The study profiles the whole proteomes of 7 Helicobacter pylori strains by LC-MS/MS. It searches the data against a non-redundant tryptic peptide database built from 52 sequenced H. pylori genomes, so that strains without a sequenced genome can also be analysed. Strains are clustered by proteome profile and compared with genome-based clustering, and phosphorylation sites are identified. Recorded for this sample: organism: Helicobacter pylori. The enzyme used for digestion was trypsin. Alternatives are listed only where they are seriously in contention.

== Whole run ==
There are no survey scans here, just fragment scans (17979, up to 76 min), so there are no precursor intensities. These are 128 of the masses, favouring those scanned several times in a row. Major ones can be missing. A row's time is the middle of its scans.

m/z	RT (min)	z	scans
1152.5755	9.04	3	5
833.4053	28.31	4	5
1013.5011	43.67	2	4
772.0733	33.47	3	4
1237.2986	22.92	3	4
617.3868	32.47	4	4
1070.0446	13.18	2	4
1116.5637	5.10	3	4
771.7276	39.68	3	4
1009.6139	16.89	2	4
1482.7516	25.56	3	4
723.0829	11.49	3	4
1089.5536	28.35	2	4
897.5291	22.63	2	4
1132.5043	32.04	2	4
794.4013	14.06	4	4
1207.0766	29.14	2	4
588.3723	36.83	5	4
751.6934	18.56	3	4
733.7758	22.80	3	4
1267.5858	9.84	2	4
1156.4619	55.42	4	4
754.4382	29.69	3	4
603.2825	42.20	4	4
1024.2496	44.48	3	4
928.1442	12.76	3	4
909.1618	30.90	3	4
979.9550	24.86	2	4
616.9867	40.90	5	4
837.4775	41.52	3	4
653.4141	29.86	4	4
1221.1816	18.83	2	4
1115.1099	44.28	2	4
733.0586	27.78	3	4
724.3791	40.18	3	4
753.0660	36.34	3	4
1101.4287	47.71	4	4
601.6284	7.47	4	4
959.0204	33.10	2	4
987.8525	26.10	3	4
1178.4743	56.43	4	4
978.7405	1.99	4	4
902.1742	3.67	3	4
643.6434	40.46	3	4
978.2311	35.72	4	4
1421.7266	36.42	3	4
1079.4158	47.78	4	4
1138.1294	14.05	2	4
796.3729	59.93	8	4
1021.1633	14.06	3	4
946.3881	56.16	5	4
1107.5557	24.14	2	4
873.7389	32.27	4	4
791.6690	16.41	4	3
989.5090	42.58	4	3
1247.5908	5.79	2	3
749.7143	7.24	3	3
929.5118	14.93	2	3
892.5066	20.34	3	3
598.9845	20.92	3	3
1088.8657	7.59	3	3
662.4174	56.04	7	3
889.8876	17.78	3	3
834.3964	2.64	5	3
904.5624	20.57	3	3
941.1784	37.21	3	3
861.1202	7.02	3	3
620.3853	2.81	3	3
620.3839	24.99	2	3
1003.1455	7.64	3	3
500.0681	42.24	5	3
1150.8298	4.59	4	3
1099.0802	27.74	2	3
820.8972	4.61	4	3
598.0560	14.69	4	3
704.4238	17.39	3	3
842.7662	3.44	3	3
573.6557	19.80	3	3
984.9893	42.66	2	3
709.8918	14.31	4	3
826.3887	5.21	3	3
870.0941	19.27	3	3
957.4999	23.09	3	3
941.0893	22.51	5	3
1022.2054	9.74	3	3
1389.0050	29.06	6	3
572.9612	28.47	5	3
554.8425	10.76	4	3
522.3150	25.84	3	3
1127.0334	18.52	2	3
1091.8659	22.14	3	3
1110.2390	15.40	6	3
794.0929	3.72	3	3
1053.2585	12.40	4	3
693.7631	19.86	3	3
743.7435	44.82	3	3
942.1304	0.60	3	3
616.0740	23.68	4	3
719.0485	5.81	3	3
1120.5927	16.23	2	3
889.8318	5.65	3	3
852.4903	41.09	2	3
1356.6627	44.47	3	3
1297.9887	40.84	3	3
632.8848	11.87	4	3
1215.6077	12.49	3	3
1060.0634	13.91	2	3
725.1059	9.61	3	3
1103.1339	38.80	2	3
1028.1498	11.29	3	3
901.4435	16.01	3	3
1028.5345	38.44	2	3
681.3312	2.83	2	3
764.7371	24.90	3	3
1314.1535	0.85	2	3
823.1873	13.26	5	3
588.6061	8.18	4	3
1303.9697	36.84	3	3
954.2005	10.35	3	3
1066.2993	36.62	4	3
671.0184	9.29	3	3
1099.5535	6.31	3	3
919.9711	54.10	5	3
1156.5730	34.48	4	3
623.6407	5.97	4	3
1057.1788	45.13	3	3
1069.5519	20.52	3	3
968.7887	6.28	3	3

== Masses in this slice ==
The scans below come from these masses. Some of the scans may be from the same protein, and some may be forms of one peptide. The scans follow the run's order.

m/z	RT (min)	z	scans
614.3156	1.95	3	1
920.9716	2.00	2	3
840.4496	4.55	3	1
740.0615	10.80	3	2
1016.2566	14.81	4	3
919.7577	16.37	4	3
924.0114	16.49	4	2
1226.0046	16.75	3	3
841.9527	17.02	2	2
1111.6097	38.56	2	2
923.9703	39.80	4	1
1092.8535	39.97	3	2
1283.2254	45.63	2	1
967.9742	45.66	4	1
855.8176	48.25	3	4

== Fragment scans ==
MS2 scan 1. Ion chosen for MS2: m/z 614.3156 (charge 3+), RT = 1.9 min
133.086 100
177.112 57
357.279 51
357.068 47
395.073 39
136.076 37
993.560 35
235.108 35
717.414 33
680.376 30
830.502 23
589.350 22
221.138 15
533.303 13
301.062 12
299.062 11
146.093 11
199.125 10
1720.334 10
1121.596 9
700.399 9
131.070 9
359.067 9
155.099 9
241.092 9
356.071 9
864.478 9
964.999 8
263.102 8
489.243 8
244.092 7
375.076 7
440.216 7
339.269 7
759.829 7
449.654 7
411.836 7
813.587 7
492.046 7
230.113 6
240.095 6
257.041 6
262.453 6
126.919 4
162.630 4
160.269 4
Peptide call: DFENLTQYLQESLLK
Confidence: highly likely, 90%
Annotation: imm(Y) 136.076 | a2 235.108 | b2 263.102 | y5 589.350 | y6 717.414 | y7 830.502 | y8 993.560

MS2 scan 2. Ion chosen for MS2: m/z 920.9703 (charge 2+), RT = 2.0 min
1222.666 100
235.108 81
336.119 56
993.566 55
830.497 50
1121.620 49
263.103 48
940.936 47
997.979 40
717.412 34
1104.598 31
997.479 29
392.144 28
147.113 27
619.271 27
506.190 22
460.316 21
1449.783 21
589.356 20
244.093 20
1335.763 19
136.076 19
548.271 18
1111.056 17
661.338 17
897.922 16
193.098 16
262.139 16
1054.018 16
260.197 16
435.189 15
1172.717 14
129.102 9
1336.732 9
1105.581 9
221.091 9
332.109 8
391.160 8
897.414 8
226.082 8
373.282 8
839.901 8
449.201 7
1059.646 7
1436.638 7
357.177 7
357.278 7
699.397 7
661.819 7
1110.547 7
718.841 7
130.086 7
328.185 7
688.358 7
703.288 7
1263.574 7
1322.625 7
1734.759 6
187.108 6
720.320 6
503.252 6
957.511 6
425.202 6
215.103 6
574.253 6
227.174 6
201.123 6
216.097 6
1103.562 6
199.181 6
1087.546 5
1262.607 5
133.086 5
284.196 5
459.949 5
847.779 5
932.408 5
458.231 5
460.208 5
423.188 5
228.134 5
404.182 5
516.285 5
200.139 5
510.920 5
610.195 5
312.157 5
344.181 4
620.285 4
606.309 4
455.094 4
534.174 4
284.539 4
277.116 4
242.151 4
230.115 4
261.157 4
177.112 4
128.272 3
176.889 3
The same neutral mass as scan 1, in a different charge state and at about the same time. The peaks in common include that scan's b2, y5, y6, y7 and y8.
Peptide call: DFENLTQYLQESLLK
Confidence: almost certain, 99%
Annotation: y1-H2O 129.102 | y1-NH3 130.086 | imm(Y) 136.076 | y1 147.113 | LL-CO internal 199.181 | NL-CO internal 200.139 | SL internal 201.123 | EN-CO internal 216.097 | EN-H2O internal 226.082 | LL internal 227.174 | NL internal 228.134 | TQ internal 230.115 | a2 235.108 | LQ internal 242.151 | EN internal 244.093 | y2 260.197 | b2 263.103 | FE internal 277.116 | ENL internal 357.177 | y3 373.282 | FEN internal 391.160 | b3 392.144 | y4 460.316 | b4 506.190 | y5 589.356 | b5 619.271 | y6-H2O 699.397 | b6-NH3 703.288 | y6 717.412 | b6 720.320 | y7 830.497 | y8 993.566 | y9-NH3 1104.598 | y9 1121.620 | y10 1222.666 | y11 1335.763 | y12 1449.783

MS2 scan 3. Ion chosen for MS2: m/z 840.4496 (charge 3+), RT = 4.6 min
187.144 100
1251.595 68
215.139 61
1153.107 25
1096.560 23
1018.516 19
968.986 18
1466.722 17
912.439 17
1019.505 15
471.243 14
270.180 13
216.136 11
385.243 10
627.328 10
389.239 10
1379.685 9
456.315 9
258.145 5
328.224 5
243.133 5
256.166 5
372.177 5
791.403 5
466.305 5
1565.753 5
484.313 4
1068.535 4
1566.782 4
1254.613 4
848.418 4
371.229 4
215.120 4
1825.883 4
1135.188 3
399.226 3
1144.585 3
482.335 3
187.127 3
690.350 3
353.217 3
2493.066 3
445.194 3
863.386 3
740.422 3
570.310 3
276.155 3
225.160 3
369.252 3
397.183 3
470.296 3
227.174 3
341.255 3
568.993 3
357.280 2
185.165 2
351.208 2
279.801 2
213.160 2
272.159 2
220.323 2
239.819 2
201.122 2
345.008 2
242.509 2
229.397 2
Peptide call: TLLGVVLEEVSKPSFEC(cam)LELEK
Confidence: almost certain, 99%
Annotation: VL-CO internal 185.165 | a2 187.144 | VL internal 213.160 | b2 215.139 | SK internal 216.136 | LL internal 227.174 | LE internal 243.133 | GVV internal 256.166 | y2-H2O 258.145 | LGV internal 270.180 | y2 276.155 | b3 328.224 | LGVV internal 369.252 | y3-H2O 371.229 | LEE internal 372.177 | b4 385.243 | y3 389.239 | EEVS internal 445.194 | a5 456.315 | b5-H2O 466.305 | VLEE internal 471.243 | b5 484.313 | y11^2 690.350 | y6 791.403 | y15^2 912.439 | y16^2 968.986 | y17^2 1018.516 | y19^2 1096.560 | y20-NH3^2 1144.585 | y20^2 1153.107 | y10 1251.595 | y11 1379.685 | y12 1466.722

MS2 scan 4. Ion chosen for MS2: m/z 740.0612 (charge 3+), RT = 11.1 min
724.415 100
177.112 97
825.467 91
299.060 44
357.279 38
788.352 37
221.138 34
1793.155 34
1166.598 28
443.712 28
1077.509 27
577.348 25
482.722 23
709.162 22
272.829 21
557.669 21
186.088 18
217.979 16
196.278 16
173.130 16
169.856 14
Peptide call: LDSSHTFPPLANLTFALFAR
Confidence: highly likely, 90%
Annotation: AN internal 186.088 | b9-H2O^2 482.722 | y5 577.348 | y6 724.415 | b7 788.352 | y7 825.467 | b11 1166.598

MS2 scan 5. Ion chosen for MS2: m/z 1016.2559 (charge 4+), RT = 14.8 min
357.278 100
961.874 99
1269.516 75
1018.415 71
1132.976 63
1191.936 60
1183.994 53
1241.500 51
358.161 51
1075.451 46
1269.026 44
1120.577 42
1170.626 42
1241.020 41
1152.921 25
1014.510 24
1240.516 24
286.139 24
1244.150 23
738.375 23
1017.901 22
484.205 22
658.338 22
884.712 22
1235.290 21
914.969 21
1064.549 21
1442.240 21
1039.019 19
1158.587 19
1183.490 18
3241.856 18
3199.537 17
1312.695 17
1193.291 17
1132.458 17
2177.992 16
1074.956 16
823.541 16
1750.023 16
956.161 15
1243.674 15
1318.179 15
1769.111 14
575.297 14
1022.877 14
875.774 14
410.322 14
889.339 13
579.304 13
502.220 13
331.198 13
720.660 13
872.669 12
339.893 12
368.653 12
Peptide call: EDIMTQNYALMQHFVLVAQGMRPPIGEVYAPTESPK at M+1
Confidence: about even, 50%
Close rivals: EDIMTQNYALMQHFVLVAQ(deam)GMRPPIGEVYAPTESPK [less likely, 5%]
Deamidation and a 13C precursor both add about 1 Da.
Annotation for the leading candidate: y3 331.198 | b3 358.161 | y6 658.338 | y17^2 914.969 | y19^2 1014.510 | y28^3 1022.877 | y21^2 1120.577 | y33^3 1235.290 | y23^2 1243.674

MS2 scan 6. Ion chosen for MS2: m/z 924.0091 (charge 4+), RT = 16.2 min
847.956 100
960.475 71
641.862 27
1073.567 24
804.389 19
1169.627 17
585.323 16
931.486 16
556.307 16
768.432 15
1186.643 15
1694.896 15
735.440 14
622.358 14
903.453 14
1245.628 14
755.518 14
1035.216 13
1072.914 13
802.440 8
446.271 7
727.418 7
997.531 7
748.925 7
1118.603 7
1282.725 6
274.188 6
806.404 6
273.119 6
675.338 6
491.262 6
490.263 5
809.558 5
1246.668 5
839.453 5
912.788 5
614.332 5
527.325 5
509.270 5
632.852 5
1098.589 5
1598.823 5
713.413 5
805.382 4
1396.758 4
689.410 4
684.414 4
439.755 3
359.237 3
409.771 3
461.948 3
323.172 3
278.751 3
Peptide call: SIQNLKPSMVALITGLSEVP(ox)PAGSVLIGVENDSIAR at M+1
Confidence: less likely, 35%
Close rivals: SIQNLKPSMVALITGLSEVPP(ox)AGSVLIGVENDSIAR at M+1 [less likely, 35%]; SIQNLKPSM(ox)VALITGLSEVPPAGSVLIGVENDSIAR at M+1 [less likely, 15%]
These differ only in where the modification sits.
Annotation for the leading candidate: y3 359.237 | y4 446.271 | b9-H2O^2 491.262 | b5 556.307 | b11^2 585.323 | b12-H2O^2 632.852 | b12^2 641.862 | y6 675.338 | b6 684.414 | b13-H2O^2 689.410 | b14^2 748.925 | b15-H2O^2 768.432 | y7 804.389 | y8 903.453 | y9 960.475 | y10 1073.567 | b10 1098.589 | b11 1169.627 | y11 1186.643 | b12 1282.725

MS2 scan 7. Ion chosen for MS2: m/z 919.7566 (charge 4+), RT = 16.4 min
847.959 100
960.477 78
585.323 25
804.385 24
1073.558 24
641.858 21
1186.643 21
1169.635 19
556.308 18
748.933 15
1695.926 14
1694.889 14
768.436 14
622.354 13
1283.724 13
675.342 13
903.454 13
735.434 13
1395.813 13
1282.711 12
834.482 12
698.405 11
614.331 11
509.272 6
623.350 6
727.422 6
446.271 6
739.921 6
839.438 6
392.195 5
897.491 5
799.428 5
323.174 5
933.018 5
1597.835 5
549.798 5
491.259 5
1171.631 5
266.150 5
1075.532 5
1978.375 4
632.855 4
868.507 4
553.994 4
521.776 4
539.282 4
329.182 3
Peptide call: SIQNLKPSMVALITGLSEVPPAGSVLIGVENDSIAR
Confidence: highly likely, 90%
Annotation: PPA internal 266.150 | PPAG internal 323.174 | b3 329.182 | y4 446.271 | b9-H2O^2 491.259 | PPAGSV internal 509.272 | b5-NH3 539.282 | b10^2 549.798 | b5 556.308 | b11^2 585.323 | b12-H2O^2 632.855 | b12^2 641.858 | y6 675.342 | b13^2 698.405 | b14-H2O^2 739.921 | b14^2 748.933 | b15-H2O^2 768.436 | y16^2 799.428 | y7 804.385 | y17-NH3^2 839.438 | y17^2 847.959 | y18^2 897.491 | y8 903.454 | b18-H2O^2 933.018 | y9 960.477 | y10 1073.558 | b11 1169.635 | y11 1186.643 | b12 1282.711 | b12 13C 1283.724 | b13 1395.813 | y16 1597.835 | y17 1694.889

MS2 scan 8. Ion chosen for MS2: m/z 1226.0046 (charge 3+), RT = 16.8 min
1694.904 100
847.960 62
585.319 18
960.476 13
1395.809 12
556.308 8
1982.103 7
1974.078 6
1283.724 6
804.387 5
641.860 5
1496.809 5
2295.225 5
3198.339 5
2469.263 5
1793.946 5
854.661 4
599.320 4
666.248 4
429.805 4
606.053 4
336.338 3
The same neutral mass as scan 7, in a different charge state and at about the same time. Shared peaks include scan 7's b5, b11^2, b12^2, b13, y7, y9, y17 and y17^2.
Peptide call: SIQNLKPSMVALITGLSEVPPAGSVLIGVENDSIAR
Confidence: highly likely, 90%
Annotation: b5 556.308 | b11^2 585.319 | PSMVAL internal 599.320 | b12^2 641.860 | y7 804.387 | y17^2 847.960 | y9 960.476 | b13 1395.809 | y30^2 1496.809 | y17 1694.904 | y18 1793.946 | b19 1982.103

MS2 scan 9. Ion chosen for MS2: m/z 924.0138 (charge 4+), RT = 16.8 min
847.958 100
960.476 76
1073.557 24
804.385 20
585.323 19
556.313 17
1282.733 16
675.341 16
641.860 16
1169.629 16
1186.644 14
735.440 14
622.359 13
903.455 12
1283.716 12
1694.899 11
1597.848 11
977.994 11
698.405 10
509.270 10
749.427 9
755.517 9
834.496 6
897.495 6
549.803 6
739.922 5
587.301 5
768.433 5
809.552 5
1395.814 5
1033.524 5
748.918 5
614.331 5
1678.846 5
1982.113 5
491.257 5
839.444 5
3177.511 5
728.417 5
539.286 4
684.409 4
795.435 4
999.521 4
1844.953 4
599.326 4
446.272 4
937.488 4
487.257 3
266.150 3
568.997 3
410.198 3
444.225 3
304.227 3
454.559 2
Peptide call: SIQNLKPSMVALITGLSEVP(ox)PAGSVLIGVENDSIAR at M+1
Confidence: more likely than not, 80%
Close rivals: SIQNLKPSMVALITGLSEVPP(ox)AGSVLIGVENDSIAR at M+1 [less likely, 10%]
These differ only in where the modification sits.
Annotation for the leading candidate: KPSM internal 444.225 | y4 446.272 | b9-H2O^2 491.257 | b5-NH3 539.286 | b10^2 549.803 | b5 556.313 | b11^2 585.323 | PSMVAL internal 599.326 | b12^2 641.860 | y6 675.341 | b6 684.409 | b13^2 698.405 | b14-H2O^2 739.922 | b14^2 748.918 | b14^2 13C 749.427 | b15-H2O^2 768.433 | y7 804.385 | y8 903.455 | y9 960.476 | b9 999.521 | y10 1073.557 | b11 1169.629 | y11 1186.644 | b12 1282.733 | b13 1395.814 | y16 1597.848 | b19 1982.113

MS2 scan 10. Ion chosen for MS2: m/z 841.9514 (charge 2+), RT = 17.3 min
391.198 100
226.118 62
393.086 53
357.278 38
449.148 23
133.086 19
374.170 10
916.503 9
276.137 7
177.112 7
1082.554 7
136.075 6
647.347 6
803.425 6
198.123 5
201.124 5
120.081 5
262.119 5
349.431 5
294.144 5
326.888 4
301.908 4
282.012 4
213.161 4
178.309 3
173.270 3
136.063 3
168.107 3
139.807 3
Peptide call: IVFNFAYQVPLPQF
Confidence: highly likely, 90%
Annotation: imm(F) 120.081 | imm(Y) 136.075 | b2 213.161 | y2-H2O 276.137 | y2 294.144 | y3-NH3 374.170 | y3 391.198 | b9 1082.554

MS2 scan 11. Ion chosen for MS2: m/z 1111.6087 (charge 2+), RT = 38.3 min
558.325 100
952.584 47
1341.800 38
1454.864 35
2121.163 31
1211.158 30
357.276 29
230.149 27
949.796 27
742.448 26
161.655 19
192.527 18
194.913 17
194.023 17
Peptide call: FGATYDILFLEPILAPLNSK
Confidence: highly likely, 90%
Annotation: y5 558.325 | y7 742.448 | y9 952.584 | y13 1454.864

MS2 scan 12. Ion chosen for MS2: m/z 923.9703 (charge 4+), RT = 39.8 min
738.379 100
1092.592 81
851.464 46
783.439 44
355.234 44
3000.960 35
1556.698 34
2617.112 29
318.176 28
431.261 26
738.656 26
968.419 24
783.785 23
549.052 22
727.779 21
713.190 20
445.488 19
Peptide call: LIQPNNGGSGGSNESSGFGLGSAILGSAAGAILGSYIGNK
Confidence: about even, 60%
Annotation: y3 318.176 | b3 355.234 | y4 431.261 | y7 738.379 | y8 851.464 | b17 1556.698

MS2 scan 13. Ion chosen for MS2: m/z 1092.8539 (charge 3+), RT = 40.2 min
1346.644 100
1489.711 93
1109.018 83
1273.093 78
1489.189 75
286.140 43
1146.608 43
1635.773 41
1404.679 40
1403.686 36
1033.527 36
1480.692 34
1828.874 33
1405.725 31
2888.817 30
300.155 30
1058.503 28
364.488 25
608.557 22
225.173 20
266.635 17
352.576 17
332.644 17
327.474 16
Peptide call: DAIGDLFSQITESAH(cam)TEEELSSQVEQLSR
Confidence: less likely, 30%
Close rivals: DAIGDLFSQITESAHTE(cam)EELSSQVEQLSR [less likely, 5%]
These differ only in where the modification sits.
Annotation for the leading candidate: IGD internal 286.140 | b3 300.155 | y9 1033.527 | y18^2 1058.503 | y19^2 1109.018 | y10 1146.608 | y22^2 1273.093 | y23^2 1346.644 | y12 1404.679 | y26-NH3^2 1480.692 | y26^2 1489.189 | y15 1828.874

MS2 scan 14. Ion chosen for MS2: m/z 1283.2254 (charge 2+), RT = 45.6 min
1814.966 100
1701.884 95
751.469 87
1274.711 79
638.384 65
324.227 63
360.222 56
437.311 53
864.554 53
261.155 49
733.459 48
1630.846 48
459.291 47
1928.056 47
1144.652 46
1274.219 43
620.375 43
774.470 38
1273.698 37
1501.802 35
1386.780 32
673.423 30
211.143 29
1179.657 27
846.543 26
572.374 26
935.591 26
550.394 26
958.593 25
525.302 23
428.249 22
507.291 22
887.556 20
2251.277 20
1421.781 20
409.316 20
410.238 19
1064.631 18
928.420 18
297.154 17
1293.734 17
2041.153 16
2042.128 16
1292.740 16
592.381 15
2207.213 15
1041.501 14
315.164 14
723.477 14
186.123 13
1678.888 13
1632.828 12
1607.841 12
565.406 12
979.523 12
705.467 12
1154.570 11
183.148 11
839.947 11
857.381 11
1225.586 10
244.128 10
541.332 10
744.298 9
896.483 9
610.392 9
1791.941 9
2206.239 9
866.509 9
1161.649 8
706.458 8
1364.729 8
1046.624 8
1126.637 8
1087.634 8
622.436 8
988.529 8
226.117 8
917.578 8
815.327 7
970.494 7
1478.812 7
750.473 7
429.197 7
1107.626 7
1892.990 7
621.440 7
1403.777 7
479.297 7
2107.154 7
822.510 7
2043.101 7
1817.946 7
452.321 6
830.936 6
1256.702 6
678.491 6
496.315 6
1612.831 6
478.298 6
Peptide call: EGKPLLIIAEDIEGEALTTLVVNK
Confidence: almost certain, 99%
Annotation: PL-CO internal 183.148 | GK internal 186.123 | PL internal 211.143 | y2-NH3 244.128 | y2 261.155 | b3-H2O 297.154 | b3 315.164 | PLL internal 324.227 | y3 360.222 | IAED internal 429.197 | PLLI internal 437.311 | KPLL internal 452.321 | y4 459.291 | b5-H2O 507.291 | b5 525.302 | PLLII internal 550.394 | y5 572.374 | a6 610.392 | b6-H2O 620.375 | b6 638.384 | y6 673.423 | a7 723.477 | b7-H2O 733.459 | b7 751.469 | y7 774.470 | b16-H2O^2 830.936 | b16^2 839.947 | b8-H2O 846.543 | b8 864.554 | y8 887.556 | b17^2 896.483 | b9-H2O 917.578 | b9 935.591 | y9 958.593 | b19-H2O^2 988.529 | b10-H2O 1046.624 | b10 1064.631 | y10 1087.634 | y11-H2O 1126.637 | y11 1144.652 | b11-H2O 1161.649 | b11 1179.657 | y12 1273.698 | p-H2O^2 1274.219 | p-NH3^2 1274.711 | b12 1292.740 | b12 13C 1293.734 | y13 1386.780 | b13-H2O 1403.777 | b13 1421.781 | b14 1478.812 | y14 1501.802 | b15 1607.841 | y15-H2O 1612.831 | y15 1630.846 | b16 1678.888 | y16 1701.884 | y17 1814.966 | y18 1928.056 | y19 2041.153 | b20 2107.154 | y21 2251.277

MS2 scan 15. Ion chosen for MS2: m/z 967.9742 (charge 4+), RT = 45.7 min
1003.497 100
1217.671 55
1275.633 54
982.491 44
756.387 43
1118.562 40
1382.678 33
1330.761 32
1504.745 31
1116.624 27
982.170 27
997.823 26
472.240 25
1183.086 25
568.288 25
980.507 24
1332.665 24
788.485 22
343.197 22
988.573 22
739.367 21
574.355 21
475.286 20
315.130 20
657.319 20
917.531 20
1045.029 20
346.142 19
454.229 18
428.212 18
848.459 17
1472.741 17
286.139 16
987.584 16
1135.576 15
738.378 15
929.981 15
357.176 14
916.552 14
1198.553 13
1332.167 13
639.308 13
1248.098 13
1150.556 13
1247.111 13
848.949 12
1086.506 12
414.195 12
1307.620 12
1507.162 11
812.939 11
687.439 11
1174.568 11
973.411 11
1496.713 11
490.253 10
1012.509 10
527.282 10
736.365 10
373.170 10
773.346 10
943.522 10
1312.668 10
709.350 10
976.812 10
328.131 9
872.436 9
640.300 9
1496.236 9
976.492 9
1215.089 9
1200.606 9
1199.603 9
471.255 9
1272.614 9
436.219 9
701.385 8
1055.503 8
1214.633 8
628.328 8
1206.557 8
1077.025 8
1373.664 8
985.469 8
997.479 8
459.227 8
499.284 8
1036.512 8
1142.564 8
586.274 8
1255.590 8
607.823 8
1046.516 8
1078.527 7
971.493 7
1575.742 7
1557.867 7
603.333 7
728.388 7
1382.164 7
Peptide call: TQLQDAVPM(cam)TLGQEFETYALM(ox)VDRDIEQVLDAR
Confidence: less likely, 35%
Annotation: DAV internal 286.139 | QDA internal 315.130 | b3 343.197 | LQD internal 357.176 | QDAV internal 414.195 | LQDA internal 428.212 | b4-NH3 454.229 | b4 471.255 | b5 586.274 | y10^2 607.823 | b6-H2O 639.308 | b6-NH3 640.300 | b6 657.319 | y6 701.385 | a7 728.388 | b7-H2O 738.378 | b7-NH3 739.367 | b7 756.387 | y8 943.522 | y17-CH4SO^2 980.507 | y17-H2O^2 1003.497 | y17^2 1012.509 | y18-CH4SO^2 1045.029 | y18^2 1077.025 | y19-CH4SO^2 1118.562 | b10 1142.564 | y19^2 1150.556 | y20-CH4SO^2 1183.086 | y20-NH3^2 1206.557 | y10 1214.633 | y20^2 1215.089 | y22^2 1307.620 | b12 1312.668 | b27-H2O^2 1575.742

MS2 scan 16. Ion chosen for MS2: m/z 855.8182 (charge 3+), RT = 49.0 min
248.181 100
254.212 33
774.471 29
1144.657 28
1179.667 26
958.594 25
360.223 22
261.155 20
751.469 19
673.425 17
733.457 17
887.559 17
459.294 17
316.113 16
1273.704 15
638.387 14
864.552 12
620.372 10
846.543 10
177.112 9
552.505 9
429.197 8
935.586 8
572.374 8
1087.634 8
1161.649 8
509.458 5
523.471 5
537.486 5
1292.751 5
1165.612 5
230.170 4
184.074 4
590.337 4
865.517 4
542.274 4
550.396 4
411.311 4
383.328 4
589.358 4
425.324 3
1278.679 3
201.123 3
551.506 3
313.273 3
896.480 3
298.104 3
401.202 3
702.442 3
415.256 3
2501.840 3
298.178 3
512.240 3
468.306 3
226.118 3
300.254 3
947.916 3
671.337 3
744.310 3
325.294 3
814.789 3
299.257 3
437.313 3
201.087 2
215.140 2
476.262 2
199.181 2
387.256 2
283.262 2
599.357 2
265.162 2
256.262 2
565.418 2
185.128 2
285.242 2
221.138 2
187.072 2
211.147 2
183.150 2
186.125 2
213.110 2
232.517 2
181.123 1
Same neutral mass as scan 14, in a different charge state, but 3 min later. Shared peaks include scan 14's y5, y6, y7, y8, y9, y10, y11 and y12.
Peptide call: EGKPLLIIAEDIEGEALTTLVVNK
Confidence: almost certain, 99%
Annotation: IA internal 185.128 | GK internal 186.125 | b2 187.072 | AE internal 201.087 | LT internal 215.140 | y2 261.155 | AED-H2O internal 298.104 | AED internal 316.113 | y3 360.223 | TTLV internal 415.256 | IAED internal 429.197 | PLLI internal 437.313 | y4 459.294 | b9^2 468.306 | PLLII internal 550.396 | y5 572.374 | b11^2 590.337 | b6-H2O 620.372 | b6 638.387 | y6 673.425 | b7-H2O 733.457 | b7 751.469 | y7 774.471 | b8-H2O 846.543 | b8 864.552 | y8 887.559 | b17^2 896.480 | b9 935.586 | y9 958.594 | y10 1087.634 | y11 1144.657 | b11-H2O 1161.649 | b11 1179.667 | y12 1273.704 | b12 1292.751

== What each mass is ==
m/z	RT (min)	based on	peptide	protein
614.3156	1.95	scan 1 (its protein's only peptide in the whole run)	DFENLTQYLQESLLK	D,D-heptose 1,7-bisphosphate phosphatase (A0ABD4B4T6) (rests on one peptide)
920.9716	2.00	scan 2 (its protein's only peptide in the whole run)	DFENLTQYLQESLLK	D,D-heptose 1,7-bisphosphate phosphatase (A0ABD4B4T6) (rests on one peptide)
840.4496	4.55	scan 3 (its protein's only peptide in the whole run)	TLLGVVLEEVSKPSFEC(cam)LELEK	priA (rests on one peptide)
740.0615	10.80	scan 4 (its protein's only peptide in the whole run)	LDSSHTFPPLANLTFALFAR	ppk (rests on one peptide)
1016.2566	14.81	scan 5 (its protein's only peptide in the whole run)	EDIMTQNYALMQHFVLVAQGMRPPIGEVYAPTESPK at M+1 (only a guess)	a variant or close relative of nuoD, if the peptide is right (rests on one peptide)
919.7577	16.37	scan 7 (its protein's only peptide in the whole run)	SIQNLKPSMVALITGLSEVPPAGSVLIGVENDSIAR	infB (rests on one peptide)
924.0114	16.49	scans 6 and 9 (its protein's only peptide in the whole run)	SIQNLKPSMVALITGLSEVP(ox)PAGSVLIGVENDSIAR at M+1 (site uncertain)	infB (rests on one peptide)
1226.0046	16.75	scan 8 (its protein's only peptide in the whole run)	SIQNLKPSMVALITGLSEVPPAGSVLIGVENDSIAR	infB (rests on one peptide)
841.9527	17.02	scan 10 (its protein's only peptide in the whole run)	IVFNFAYQVPLPQF	Lipoprotein (A0A496JBL9) (rests on one peptide)
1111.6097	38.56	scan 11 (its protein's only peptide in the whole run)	FGATYDILFLEPILAPLNSK	Phosphoribosyltransferase (A0A2T6SR47) (rests on one peptide)
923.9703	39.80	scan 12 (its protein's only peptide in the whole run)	LIQPNNGGSGGSNESSGFGLGSAILGSAAGAILGSYIGNK (uncertain)	a variant or close relative of HP_0232, if the peptide is right (rests on one peptide)
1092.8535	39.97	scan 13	DAIGDLFSQITESAH(cam)TEEELSSQVEQLSR (only a guess)	tlpB, if the peptide is right
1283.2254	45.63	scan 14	EGKPLLIIAEDIEGEALTTLVVNK	groEL
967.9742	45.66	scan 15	TQLQDAVPM(cam)TLGQEFETYALM(ox)VDRDIEQVLDAR (only a guess)	aspA, if the peptide is right
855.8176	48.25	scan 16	EGKPLLIIAEDIEGEALTTLVVNK	groEL